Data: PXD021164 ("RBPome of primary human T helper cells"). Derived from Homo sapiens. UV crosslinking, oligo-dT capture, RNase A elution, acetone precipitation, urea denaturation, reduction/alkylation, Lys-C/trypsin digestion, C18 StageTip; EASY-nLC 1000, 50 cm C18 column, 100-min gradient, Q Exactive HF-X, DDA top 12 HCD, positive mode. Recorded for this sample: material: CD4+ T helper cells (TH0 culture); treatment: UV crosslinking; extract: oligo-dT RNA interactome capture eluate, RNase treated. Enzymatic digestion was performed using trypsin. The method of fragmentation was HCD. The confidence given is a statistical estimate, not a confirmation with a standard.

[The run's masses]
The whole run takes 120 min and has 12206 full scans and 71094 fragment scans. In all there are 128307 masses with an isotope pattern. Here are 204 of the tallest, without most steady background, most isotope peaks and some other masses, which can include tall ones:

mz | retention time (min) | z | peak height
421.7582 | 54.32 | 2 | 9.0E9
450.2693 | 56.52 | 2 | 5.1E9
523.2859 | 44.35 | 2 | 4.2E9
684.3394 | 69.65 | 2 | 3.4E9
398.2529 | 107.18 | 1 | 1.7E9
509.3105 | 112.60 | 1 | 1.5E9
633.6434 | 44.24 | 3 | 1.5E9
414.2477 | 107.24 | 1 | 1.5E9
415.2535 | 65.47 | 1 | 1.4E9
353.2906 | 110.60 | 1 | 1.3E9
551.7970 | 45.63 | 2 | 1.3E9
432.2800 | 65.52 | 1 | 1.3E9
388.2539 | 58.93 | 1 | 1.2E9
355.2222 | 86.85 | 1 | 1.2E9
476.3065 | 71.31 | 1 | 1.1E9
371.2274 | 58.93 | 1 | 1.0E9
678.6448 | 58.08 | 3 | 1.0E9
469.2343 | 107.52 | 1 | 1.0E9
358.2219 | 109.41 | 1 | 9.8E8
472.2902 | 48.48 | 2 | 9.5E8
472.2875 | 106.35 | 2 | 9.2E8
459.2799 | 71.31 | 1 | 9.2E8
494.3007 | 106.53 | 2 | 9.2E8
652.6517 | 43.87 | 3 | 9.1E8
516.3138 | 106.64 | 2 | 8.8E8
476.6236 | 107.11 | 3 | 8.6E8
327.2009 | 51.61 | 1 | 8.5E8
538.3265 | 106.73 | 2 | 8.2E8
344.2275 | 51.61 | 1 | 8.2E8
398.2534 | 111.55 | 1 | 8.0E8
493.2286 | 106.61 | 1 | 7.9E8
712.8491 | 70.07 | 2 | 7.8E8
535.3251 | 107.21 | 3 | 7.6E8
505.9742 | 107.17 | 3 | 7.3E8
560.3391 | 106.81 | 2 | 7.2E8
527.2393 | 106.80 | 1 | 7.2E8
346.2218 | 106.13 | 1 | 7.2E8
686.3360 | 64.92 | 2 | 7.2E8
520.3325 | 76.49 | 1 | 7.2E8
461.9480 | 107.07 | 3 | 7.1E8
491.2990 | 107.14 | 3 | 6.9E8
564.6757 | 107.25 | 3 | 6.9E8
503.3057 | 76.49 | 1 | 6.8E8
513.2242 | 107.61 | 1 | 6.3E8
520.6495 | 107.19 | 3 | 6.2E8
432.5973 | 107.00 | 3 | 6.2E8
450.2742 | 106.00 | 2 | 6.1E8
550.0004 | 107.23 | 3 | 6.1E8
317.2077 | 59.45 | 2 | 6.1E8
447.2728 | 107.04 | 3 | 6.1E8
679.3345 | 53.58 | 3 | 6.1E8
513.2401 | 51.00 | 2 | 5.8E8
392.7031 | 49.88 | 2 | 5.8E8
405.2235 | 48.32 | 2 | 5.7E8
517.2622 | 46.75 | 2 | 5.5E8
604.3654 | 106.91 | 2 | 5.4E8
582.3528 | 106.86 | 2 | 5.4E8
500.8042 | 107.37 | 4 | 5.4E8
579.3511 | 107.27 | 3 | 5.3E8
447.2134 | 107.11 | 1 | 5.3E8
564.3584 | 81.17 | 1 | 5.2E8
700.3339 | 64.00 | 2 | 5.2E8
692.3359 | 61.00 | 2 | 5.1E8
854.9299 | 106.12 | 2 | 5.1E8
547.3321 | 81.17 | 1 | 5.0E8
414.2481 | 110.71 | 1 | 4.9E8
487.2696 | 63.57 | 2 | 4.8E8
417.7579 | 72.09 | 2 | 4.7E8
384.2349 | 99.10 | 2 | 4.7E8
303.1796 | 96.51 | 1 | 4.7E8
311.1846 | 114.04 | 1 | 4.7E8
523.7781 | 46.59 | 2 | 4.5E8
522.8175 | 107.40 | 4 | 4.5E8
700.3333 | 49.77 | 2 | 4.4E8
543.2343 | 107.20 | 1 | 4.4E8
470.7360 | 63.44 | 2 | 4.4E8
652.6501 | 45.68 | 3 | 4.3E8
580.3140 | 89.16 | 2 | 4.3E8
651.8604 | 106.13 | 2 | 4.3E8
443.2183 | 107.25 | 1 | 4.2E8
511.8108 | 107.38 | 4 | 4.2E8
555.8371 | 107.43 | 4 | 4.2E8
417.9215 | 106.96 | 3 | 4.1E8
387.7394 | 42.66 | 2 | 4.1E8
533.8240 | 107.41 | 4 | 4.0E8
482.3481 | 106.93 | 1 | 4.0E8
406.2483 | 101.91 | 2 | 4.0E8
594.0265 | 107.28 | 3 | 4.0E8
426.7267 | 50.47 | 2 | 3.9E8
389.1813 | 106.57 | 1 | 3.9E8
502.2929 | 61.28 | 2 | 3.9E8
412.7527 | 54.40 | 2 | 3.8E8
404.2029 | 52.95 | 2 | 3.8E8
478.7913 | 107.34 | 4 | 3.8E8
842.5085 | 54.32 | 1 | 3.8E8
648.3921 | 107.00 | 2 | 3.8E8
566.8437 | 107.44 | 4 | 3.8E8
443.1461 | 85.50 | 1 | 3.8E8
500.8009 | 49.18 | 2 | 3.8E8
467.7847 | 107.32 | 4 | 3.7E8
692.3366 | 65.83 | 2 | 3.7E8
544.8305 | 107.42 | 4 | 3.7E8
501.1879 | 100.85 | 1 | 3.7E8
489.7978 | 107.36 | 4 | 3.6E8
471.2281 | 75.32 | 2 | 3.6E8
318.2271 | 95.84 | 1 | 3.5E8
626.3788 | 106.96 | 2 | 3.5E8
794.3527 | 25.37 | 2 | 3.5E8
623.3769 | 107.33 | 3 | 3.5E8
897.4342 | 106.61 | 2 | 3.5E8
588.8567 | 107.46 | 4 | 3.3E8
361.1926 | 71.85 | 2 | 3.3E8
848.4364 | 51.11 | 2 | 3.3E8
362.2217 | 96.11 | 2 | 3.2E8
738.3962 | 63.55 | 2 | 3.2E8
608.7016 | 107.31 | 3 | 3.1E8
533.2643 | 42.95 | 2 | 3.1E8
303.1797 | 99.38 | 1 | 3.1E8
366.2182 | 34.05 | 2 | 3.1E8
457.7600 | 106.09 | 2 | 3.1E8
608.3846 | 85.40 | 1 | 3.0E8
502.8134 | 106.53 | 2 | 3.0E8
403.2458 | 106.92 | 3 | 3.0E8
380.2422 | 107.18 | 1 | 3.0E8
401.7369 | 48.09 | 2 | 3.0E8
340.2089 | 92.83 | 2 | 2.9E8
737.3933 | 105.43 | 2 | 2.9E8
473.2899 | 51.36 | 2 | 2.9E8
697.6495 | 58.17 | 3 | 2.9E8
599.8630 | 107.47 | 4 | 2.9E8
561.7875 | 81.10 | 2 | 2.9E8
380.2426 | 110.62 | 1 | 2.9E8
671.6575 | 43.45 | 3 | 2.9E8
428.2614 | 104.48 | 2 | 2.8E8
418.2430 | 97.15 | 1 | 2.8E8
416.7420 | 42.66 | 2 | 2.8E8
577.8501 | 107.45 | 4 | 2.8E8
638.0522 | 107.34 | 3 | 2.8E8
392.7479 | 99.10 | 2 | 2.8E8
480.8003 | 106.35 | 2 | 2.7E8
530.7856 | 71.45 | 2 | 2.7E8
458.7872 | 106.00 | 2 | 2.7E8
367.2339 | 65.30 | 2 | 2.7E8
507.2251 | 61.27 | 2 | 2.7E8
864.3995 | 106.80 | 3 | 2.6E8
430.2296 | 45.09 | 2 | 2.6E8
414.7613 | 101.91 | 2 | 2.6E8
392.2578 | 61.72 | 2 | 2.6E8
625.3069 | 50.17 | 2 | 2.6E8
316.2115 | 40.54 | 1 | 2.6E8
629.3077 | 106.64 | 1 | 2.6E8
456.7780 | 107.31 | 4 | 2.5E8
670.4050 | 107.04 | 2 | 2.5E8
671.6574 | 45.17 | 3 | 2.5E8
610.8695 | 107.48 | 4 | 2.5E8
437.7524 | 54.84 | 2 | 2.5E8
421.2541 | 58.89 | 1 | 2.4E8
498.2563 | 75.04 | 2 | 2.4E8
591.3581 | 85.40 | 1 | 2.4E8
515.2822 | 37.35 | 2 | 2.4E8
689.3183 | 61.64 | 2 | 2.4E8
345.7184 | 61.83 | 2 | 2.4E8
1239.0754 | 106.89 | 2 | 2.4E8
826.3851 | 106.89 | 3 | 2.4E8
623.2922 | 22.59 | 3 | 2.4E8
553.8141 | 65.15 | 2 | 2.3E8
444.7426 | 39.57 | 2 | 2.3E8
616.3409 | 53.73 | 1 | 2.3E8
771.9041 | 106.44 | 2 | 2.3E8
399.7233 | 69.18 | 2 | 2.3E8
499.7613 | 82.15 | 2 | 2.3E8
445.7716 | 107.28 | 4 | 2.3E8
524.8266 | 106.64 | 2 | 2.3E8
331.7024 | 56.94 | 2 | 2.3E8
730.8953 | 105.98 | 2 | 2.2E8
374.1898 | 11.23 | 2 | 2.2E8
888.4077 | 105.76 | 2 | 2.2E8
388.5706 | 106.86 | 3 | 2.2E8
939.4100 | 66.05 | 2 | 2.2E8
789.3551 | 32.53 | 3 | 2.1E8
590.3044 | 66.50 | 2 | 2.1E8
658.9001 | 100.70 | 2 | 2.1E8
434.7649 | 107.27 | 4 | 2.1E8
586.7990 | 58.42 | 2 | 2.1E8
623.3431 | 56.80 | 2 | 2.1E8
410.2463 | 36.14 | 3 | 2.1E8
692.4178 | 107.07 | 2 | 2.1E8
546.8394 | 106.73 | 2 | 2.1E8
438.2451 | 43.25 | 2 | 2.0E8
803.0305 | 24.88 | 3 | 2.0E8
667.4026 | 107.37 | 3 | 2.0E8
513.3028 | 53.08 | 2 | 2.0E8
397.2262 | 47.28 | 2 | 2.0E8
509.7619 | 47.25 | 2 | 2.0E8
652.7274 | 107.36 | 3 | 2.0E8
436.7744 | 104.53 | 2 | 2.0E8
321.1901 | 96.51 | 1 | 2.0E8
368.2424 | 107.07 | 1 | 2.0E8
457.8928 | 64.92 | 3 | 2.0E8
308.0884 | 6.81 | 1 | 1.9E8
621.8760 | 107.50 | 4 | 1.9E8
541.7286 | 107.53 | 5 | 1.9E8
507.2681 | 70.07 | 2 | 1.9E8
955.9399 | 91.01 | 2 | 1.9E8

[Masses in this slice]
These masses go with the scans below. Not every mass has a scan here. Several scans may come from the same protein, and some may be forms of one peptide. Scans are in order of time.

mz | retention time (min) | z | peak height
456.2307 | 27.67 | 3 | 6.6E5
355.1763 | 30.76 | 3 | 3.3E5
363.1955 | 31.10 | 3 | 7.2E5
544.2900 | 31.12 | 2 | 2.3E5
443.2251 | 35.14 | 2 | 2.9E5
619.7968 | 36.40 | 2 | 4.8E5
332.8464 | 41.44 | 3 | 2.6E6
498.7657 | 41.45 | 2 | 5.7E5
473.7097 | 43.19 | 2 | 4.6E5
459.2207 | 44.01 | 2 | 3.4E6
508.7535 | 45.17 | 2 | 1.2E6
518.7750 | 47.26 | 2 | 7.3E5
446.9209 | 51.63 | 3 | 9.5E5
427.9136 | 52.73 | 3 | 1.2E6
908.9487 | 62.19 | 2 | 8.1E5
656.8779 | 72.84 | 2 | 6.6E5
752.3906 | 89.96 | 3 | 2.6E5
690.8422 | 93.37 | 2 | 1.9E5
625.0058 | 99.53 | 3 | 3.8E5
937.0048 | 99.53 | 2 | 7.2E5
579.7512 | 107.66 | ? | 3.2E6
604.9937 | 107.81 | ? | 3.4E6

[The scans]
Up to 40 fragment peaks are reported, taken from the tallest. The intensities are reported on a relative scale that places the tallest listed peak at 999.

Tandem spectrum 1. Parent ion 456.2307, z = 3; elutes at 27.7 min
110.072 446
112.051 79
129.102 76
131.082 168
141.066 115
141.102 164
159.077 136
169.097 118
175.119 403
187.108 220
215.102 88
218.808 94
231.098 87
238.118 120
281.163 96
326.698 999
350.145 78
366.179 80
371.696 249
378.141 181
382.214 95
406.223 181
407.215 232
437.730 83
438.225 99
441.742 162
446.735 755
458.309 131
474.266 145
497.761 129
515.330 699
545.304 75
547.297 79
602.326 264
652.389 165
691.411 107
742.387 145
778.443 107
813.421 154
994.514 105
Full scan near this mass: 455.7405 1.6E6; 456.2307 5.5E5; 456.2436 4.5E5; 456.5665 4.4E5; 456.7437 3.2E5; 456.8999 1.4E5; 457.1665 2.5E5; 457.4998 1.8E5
Ion assignments: 129.102 is y1-H2O, 131.082 is a2, 141.066 is b2-H2O, 159.077 is b2, 497.761 is y9^2, 547.297 is y10^2, 691.411 is y6, 778.443 is y7, 994.514 is y9
Putative IDs:
1) ASDVDTSSSTLRK | 90%
Source protein: Msx2-interacting protein (SPEN, Q96T58)

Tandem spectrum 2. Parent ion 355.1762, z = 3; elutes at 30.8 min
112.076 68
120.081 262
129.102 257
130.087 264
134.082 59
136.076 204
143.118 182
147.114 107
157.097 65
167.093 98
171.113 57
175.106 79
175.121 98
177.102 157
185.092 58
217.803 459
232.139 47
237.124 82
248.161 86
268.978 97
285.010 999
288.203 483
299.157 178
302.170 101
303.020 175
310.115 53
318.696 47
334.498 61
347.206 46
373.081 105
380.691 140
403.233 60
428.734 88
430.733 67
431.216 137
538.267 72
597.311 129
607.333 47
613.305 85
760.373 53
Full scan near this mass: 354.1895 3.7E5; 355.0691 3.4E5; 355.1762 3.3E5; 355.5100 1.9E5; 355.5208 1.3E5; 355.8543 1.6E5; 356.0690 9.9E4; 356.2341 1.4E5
Ion assignments: 136.076 is imm(Y), 175.106 is a2, 175.121 is y1, 185.092 is b2-H2O, 288.203 is y2, 299.157 is y4^2, 380.691 is y5^2, 403.233 is y3, 431.216 is y6^2, 597.311 is y4, 760.373 is y5
Putative IDs:
1) TTTYH(cam)DLR | 75%
Source protein: Msx2-interacting protein (SPEN, Q96T58), if the peptide is right

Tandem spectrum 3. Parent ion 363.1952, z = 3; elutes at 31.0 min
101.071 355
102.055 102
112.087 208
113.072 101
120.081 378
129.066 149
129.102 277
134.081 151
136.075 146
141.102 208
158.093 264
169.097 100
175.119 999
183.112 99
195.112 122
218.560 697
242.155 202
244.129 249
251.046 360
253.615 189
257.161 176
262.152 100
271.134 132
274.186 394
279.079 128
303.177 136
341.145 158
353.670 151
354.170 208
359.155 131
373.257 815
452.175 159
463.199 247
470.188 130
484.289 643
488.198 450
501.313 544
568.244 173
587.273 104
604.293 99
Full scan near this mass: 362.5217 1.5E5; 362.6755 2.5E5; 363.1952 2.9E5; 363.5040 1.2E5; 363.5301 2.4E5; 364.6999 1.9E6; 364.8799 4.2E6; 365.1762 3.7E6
Ion assignments: 101.071 is imm(Q), 102.055 is imm(E), 112.087 is imm(R-NH3), 158.093 is y1-NH3, 175.119 is y1, 244.129 is b2, 257.161 is y2-NH3, 274.186 is y2, 341.145 is b3-H2O, 359.155 is b3, 373.257 is y3, 470.188 is b4-H2O, 484.289 is y4-NH3, 488.198 is b4, 501.313 is y4, 587.273 is b5
Putative IDs:
1) KDDEVQVVR | 99%
Source protein: Large ribosomal subunit protein uL24 (RPL26, P61254) (or a close relative)

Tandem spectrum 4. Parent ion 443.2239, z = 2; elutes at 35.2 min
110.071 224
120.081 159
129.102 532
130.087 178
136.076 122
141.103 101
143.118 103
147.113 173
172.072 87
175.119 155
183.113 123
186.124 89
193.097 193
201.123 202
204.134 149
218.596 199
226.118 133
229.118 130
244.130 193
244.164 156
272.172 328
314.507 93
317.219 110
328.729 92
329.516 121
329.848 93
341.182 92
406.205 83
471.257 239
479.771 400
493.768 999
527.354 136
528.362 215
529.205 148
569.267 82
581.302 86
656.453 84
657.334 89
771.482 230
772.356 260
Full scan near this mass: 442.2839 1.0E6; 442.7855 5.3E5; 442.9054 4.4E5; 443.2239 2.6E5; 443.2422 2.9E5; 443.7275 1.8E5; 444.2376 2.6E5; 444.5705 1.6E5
Ion assignments: 110.071 is imm(H), 120.081 is imm(F), 129.102 is y1-H2O, 130.087 is y1-NH3, 147.113 is y1, 201.123 is a2, 229.118 is b2, 244.164 is y2, 529.205 is int. DEFH, 657.334 is y5, 772.356 is y6
Putative IDs:
1) IDEFHPK | 90%
Source protein: Msx2-interacting protein (SPEN, Q96T58)

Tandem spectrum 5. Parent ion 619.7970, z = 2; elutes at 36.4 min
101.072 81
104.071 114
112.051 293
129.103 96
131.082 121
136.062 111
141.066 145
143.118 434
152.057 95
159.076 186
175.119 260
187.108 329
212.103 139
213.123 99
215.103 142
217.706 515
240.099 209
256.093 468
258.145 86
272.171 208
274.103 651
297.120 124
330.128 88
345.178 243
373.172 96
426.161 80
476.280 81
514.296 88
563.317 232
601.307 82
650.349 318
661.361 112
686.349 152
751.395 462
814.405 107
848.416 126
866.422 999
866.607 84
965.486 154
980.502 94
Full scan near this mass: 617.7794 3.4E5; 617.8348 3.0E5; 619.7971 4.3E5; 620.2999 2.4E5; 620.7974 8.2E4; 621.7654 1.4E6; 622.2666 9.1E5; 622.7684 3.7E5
Relative to scan 1, the neutral mass is about 128.09 Da lighter. The peaks in common include scan 1's b2. Moved by the same mass: scan 1's y6 to 563.317 (y5 here), y7 to 650.349 (y6 here), y9 to 866.422 (y8 here).
Ion assignments: 131.082 is a2, 141.066 is b2-H2O, 159.076 is b2, 175.119 is y1, 187.108 is int. DV-CO, 215.103 is int. DV, 256.093 is b3-H2O, 274.103 is b3, 330.128 is int. DVD, 345.178 is a4, 373.172 is b4, 476.280 is y4, 563.317 is y5, 650.349 is y6, 751.395 is y7, 848.416 is y8-H2O, 866.422 is y8, 965.486 is y9
Putative IDs:
1) ASDVDTSSSTLR | 99%
Source protein: Msx2-interacting protein (SPEN, Q96T58)

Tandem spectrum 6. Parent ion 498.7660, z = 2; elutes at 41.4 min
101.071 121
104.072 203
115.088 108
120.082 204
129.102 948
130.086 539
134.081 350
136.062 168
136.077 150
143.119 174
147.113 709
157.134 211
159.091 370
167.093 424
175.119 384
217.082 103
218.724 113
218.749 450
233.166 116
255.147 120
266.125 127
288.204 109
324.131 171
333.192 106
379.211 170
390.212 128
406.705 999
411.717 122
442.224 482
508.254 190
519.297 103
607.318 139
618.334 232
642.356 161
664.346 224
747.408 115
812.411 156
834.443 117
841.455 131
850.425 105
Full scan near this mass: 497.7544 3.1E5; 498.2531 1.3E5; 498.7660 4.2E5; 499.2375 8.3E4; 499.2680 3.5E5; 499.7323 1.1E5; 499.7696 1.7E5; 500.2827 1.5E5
Ion assignments: 129.102 is y1-H2O, 130.086 is y1-NH3, 147.113 is y1, 157.134 is a2, 159.091 is imm(W), 266.125 is int. AH(cam), 324.131 is int. H(cam)E, 333.192 is y2, 379.211 is b3, 390.212 is y3, 406.705 is y6^2, 442.224 is y7^2, 508.254 is b4, 607.318 is b5, 618.334 is y5, 664.346 is b6, 812.411 is y6, 850.425 is b7
Putative IDs:
1) LAH(cam)EVGWK | 90%
Source protein: Large ribosomal subunit protein uL13 (RPL13A, P40429)

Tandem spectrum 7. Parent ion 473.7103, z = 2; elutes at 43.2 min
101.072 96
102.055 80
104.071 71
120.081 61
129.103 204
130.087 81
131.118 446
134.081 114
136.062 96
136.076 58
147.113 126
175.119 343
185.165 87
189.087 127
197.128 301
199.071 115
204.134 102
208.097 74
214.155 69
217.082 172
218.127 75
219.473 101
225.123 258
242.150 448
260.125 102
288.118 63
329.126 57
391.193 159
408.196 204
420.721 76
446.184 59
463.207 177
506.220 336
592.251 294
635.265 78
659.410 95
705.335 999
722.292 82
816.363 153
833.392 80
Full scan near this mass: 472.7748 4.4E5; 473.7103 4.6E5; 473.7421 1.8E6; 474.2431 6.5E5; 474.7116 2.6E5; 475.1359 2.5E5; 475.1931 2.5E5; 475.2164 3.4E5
Ion assignments: 101.072 is imm(Q), 102.055 is imm(E), 175.119 is y1, 197.128 is a2, 208.097 is b2-NH3, 225.123 is b2, 391.193 is y3, 506.220 is y4, 635.265 is y5, 722.292 is y6
Putative IDs:
1) (pyro)-QISEDSER | 99%
Source protein: Msx2-interacting protein (SPEN, Q96T58)

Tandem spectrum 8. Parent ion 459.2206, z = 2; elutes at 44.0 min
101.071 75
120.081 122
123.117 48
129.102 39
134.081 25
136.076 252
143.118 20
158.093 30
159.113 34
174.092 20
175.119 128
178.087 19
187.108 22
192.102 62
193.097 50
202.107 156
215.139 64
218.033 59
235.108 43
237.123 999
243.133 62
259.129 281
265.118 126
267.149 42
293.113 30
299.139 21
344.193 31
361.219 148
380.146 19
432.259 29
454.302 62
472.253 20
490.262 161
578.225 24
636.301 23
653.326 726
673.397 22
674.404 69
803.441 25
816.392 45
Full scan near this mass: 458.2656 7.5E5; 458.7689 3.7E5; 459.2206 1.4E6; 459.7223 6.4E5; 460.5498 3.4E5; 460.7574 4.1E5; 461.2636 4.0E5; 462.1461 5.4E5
Ion assignments: 136.076 is imm(Y), 158.093 is y1-NH3, 159.113 is int. SV-CO, 175.119 is y1, 187.108 is int. SV, 237.123 is a2, 265.118 is b2, 293.113 is int. YE, 344.193 is y3-NH3, 361.219 is y3, 380.146 is int. YES, 472.253 is y4-H2O, 490.262 is y4, 636.301 is y5-NH3, 653.326 is y5, 816.392 is y6
Putative IDs:
1) TYYESVR | 99%
Source protein: Msx2-interacting protein (SPEN, Q96T58)

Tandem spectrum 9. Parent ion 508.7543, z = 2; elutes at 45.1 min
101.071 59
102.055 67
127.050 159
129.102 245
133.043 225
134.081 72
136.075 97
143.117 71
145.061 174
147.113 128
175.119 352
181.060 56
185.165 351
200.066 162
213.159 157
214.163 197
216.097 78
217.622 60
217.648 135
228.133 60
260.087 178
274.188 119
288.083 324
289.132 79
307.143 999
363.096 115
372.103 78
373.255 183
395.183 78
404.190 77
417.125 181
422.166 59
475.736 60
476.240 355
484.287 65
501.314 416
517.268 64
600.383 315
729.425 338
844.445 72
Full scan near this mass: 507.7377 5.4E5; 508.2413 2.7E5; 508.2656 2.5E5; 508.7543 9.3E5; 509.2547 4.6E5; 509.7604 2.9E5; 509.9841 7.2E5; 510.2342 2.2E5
Relative to scan 3, the neutral mass is about 71.07 Da lighter. Recurring here: scan 3's y1, y2, y3 and y4. Moved by the same mass: that scan's b3 to 288.083 (b2 here), b4 to 417.125 (b3 here).
Ion assignments: 101.071 is imm(Q), 102.055 is imm(E), 145.061 is a1, 175.119 is y1, 260.087 is a2, 274.188 is y2, 288.083 is b2, 373.255 is y3, 417.125 is b3, 484.287 is y4-NH3, 501.314 is y4, 600.383 is y5, 729.425 is y6, 844.445 is y7
Putative IDs:
1) (cam)-DDEVQVVR | 70%
2) D(cam)DEVQVVR | 15%
The peaks do not settle the modification site.
Source protein: Large ribosomal subunit protein uL24 (RPL26, P61254) (or a close relative)

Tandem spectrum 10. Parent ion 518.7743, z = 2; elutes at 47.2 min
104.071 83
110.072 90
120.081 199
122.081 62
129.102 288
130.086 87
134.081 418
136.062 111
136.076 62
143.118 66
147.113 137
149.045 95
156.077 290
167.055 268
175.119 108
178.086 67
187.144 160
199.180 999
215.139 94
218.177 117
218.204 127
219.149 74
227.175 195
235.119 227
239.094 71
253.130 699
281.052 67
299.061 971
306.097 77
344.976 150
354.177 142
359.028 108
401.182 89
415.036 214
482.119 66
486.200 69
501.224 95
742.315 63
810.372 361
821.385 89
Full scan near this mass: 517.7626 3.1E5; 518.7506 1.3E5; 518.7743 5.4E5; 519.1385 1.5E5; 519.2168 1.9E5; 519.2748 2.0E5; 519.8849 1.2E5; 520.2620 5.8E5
Ion assignments: 110.072 is imm(H), 156.077 is y1, 199.180 is a2, 227.175 is b2, 235.119 is y2-H2O, 253.130 is y2, 354.177 is y3, 810.372 is y8
Putative IDs:
1) IIGGNEVTPH | 75%
Source protein: Granzyme A (GZMA, P12544), if the peptide is right

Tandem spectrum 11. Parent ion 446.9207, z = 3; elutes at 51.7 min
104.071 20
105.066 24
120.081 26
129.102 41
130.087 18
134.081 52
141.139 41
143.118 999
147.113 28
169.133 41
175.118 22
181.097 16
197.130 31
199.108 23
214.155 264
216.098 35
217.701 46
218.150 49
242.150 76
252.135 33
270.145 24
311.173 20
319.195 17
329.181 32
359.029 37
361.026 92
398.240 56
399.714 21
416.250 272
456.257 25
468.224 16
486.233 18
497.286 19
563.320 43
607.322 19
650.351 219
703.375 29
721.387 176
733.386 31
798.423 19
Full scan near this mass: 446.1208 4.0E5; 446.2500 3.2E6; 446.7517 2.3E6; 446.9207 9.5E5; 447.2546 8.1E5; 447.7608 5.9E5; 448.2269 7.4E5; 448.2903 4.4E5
Ion assignments: 175.118 is y1, 216.098 is b2, 399.714 is y7^2, 456.257 is y8^2, 798.423 is y7
Putative IDs:
1) SQVILGAH(cam)SITR | 35%
Source protein: Granzyme A (GZMA, P12544), if the peptide is right

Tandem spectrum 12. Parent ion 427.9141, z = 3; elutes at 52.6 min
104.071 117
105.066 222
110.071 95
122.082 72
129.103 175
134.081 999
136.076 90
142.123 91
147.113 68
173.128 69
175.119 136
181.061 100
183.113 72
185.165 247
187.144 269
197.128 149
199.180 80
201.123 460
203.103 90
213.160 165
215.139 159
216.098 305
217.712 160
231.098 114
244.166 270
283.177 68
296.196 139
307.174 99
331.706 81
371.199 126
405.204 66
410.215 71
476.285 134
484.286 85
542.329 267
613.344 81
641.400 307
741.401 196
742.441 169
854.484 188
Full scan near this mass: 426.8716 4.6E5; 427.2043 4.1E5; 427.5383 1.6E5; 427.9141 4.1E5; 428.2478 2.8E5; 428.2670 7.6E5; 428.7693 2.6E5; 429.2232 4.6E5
Ion assignments: 110.071 is imm(H), 175.119 is y1, 216.098 is b2, 307.174 is y5^2, 371.199 is y7^2, 476.285 is y4, 484.286 is y9^2, 613.344 is y5, 741.401 is y7, 854.484 is y8
Putative IDs:
1) SQVILGAHSITR | 99%
Source protein: Granzyme A (GZMA, P12544)

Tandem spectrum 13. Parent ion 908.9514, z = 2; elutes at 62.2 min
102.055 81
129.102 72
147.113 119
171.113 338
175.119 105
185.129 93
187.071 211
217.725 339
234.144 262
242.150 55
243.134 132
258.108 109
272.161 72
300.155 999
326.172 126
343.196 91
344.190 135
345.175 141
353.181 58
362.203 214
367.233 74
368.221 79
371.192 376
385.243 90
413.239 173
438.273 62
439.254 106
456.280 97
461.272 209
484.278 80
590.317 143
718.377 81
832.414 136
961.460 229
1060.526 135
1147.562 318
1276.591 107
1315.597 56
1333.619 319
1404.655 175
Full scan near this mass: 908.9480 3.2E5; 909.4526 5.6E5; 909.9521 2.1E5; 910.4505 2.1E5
Ion assignments: 102.055 is imm(E), 129.102 is y1-H2O, 147.113 is y1, 171.113 is b2, 185.129 is int. LA, 187.071 is int. GE, 234.144 is y2, 242.150 is int. LAG, 243.134 is int. EL, 258.108 is int. QE, 272.161 is a3, 300.155 is b3, 344.190 is y3-H2O, 345.175 is y3-NH3, 362.203 is y3, 371.192 is int. GELA, 385.243 is a4, 413.239 is b4, 456.280 is a5, 461.272 is y4, 484.278 is b5, 590.317 is y5, 718.377 is y6, 832.414 is y7, 961.460 is y8, 1060.526 is y9, 1147.562 is y10, 1276.591 is y11, 1315.597 is y12-H2O, 1333.619 is y12, 1404.655 is y13
Putative IDs:
1) LGELAGESVENQEVQSK | 99%
Source protein: Msx2-interacting protein (SPEN, Q96T58)

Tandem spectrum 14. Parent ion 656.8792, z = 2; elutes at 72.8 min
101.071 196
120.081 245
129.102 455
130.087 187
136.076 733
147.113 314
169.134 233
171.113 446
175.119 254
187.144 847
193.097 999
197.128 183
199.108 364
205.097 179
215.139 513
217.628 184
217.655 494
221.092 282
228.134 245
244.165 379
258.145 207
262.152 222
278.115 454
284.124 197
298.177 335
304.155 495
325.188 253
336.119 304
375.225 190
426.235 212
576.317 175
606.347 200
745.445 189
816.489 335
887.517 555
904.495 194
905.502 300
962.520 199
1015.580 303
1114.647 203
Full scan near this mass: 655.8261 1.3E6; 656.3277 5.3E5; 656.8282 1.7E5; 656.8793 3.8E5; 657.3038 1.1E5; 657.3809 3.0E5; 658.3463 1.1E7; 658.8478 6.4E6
Ion assignments: 101.071 is imm(Q), 129.102 is y1-H2O, 130.087 is y1-NH3, 147.113 is y1, 171.113 is a2, 199.108 is b2, 258.145 is y2-H2O, 298.177 is b3, 325.188 is int. PVQ, 375.225 is y3, 426.235 is b4, 606.347 is y12^2, 745.445 is y7, 816.489 is y8, 887.517 is y9, 1015.580 is y10, 1114.647 is y11
Putative IDs:
1) TPVQAAAVSIVEK | 99%
Source protein: Msx2-interacting protein (SPEN, Q96T58)

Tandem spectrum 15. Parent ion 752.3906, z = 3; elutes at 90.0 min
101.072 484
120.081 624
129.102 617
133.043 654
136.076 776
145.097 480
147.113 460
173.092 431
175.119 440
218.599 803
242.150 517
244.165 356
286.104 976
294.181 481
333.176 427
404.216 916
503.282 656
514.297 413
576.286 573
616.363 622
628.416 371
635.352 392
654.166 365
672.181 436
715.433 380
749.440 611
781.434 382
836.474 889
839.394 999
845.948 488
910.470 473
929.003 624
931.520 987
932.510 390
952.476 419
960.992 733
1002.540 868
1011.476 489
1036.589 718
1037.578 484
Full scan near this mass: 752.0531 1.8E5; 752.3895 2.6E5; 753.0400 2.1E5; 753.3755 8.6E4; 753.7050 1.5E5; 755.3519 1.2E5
Ion assignments: 101.072 is imm(Q), 129.102 is y1-H2O, 145.097 is a2, 147.113 is y1, 173.092 is b2, 242.150 is a3, 294.181 is int. PPV, 333.176 is y3, 404.216 is y4, 503.282 is y5, 616.363 is y6, 715.433 is y7, 931.520 is y9, 1002.540 is y10, 1011.476 is b10
Putative IDs:
1) TAPPVTNNSEIQASEVLVAADK as its M+1 isotope | 90%
Source protein: Msx2-interacting protein (SPEN, Q96T58)

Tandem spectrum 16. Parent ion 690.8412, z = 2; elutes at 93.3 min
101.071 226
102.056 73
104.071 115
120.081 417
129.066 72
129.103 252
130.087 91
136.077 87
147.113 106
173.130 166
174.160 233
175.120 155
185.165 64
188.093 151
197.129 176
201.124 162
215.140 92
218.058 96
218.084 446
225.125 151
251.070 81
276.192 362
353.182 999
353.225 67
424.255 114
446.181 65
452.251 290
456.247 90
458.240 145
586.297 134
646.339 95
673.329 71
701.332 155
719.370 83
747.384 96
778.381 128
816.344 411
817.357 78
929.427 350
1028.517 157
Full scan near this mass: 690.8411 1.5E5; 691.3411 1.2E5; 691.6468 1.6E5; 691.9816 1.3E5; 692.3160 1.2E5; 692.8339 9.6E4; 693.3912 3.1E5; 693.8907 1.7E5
Ion assignments: 101.071 is imm(Q), 102.056 is imm(E), 175.120 is y1, 197.129 is a2, 225.125 is b2, 353.182 is b3, 424.255 is a4, 452.251 is b4, 456.247 is int. QVLD, 458.240 is y4, 586.297 is y5, 701.332 is y6, 778.381 is b7-NH3, 816.344 is y7, 929.427 is y8, 1028.517 is y9
Putative IDs:
1) (pyro)-QLQVLDDQGPER | 99%
Source protein: Msx2-interacting protein (SPEN, Q96T58)

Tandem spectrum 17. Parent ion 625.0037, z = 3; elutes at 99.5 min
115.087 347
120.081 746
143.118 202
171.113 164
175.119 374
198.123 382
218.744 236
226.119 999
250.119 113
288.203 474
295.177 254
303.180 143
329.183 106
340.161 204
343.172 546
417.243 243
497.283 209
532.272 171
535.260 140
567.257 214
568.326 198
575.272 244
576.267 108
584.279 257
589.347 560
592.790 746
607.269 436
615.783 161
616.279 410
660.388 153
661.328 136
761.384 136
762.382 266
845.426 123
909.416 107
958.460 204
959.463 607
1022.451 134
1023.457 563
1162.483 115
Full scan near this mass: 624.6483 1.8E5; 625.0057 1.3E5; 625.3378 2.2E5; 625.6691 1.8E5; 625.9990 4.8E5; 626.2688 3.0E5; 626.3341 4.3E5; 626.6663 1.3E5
Ion assignments: 120.081 is imm(F), 143.118 is a2, 171.113 is b2, 175.119 is y1, 226.119 is int. APG, 288.203 is y2, 295.177 is y5^2, 329.183 is b4, 589.347 is y5, 660.388 is y6
Putative IDs:
1) AVGTPVAAAPSSGFAPGFLR | 90%
Source protein: mRNA decay activator protein ZFP36L2 (ZFP36L2, P47974)

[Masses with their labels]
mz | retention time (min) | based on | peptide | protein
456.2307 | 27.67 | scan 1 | ASDVDTSSSTLRK | SPEN
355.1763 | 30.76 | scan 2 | TTTYH(cam)DLR (uncertain) | SPEN, if the peptide is right
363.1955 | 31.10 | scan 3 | KDDEVQVVR | RPL26 (or a close relative)
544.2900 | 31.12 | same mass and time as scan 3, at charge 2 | KDDEVQVVR | RPL26 (or a close relative)
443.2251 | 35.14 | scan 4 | IDEFHPK | SPEN
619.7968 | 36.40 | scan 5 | ASDVDTSSSTLR | SPEN
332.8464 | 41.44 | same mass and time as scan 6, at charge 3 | LAH(cam)EVGWK | RPL13A
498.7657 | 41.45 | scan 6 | LAH(cam)EVGWK | RPL13A
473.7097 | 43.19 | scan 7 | (pyro)-QISEDSER | SPEN
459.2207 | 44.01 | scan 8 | TYYESVR | SPEN
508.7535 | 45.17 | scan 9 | (cam)-DDEVQVVR (site uncertain) | RPL26 (or a close relative)
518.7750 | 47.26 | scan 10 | IIGGNEVTPH (uncertain) | GZMA, if the peptide is right
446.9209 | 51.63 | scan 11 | SQVILGAH(cam)SITR (only a guess) | GZMA, if the peptide is right
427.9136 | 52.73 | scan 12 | SQVILGAHSITR | GZMA
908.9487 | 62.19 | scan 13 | LGELAGESVENQEVQSK | SPEN
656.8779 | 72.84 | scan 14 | TPVQAAAVSIVEK | SPEN
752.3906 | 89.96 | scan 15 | TAPPVTNNSEIQASEVLVAADK as its M+1 isotope | SPEN
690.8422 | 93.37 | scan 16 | (pyro)-QLQVLDDQGPER | SPEN
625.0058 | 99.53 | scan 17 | AVGTPVAAAPSSGFAPGFLR | ZFP36L2
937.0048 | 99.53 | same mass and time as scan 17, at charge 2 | AVGTPVAAAPSSGFAPGFLR | ZFP36L2
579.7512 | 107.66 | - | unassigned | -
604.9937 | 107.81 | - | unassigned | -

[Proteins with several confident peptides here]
- Scans 1, 4, 5, 7, 8, 13, 14, 15 and 16: 9 peptides of Msx2-interacting protein (SPEN, Q96T58). These scans cover residues 429-435, 631-637, 1088-1104, 1115-1126, 1250-1257, 1826-1838, 2524-2536 and 2586-2607 of its 3664 residues. Scan 2 may belong here too.
- Scans 3 and 9: 2 peptides of Large ribosomal subunit protein uL24 (RPL26, P61254). These scans cover residues 51-59 of its 145 residues. Each could also come from a close relative.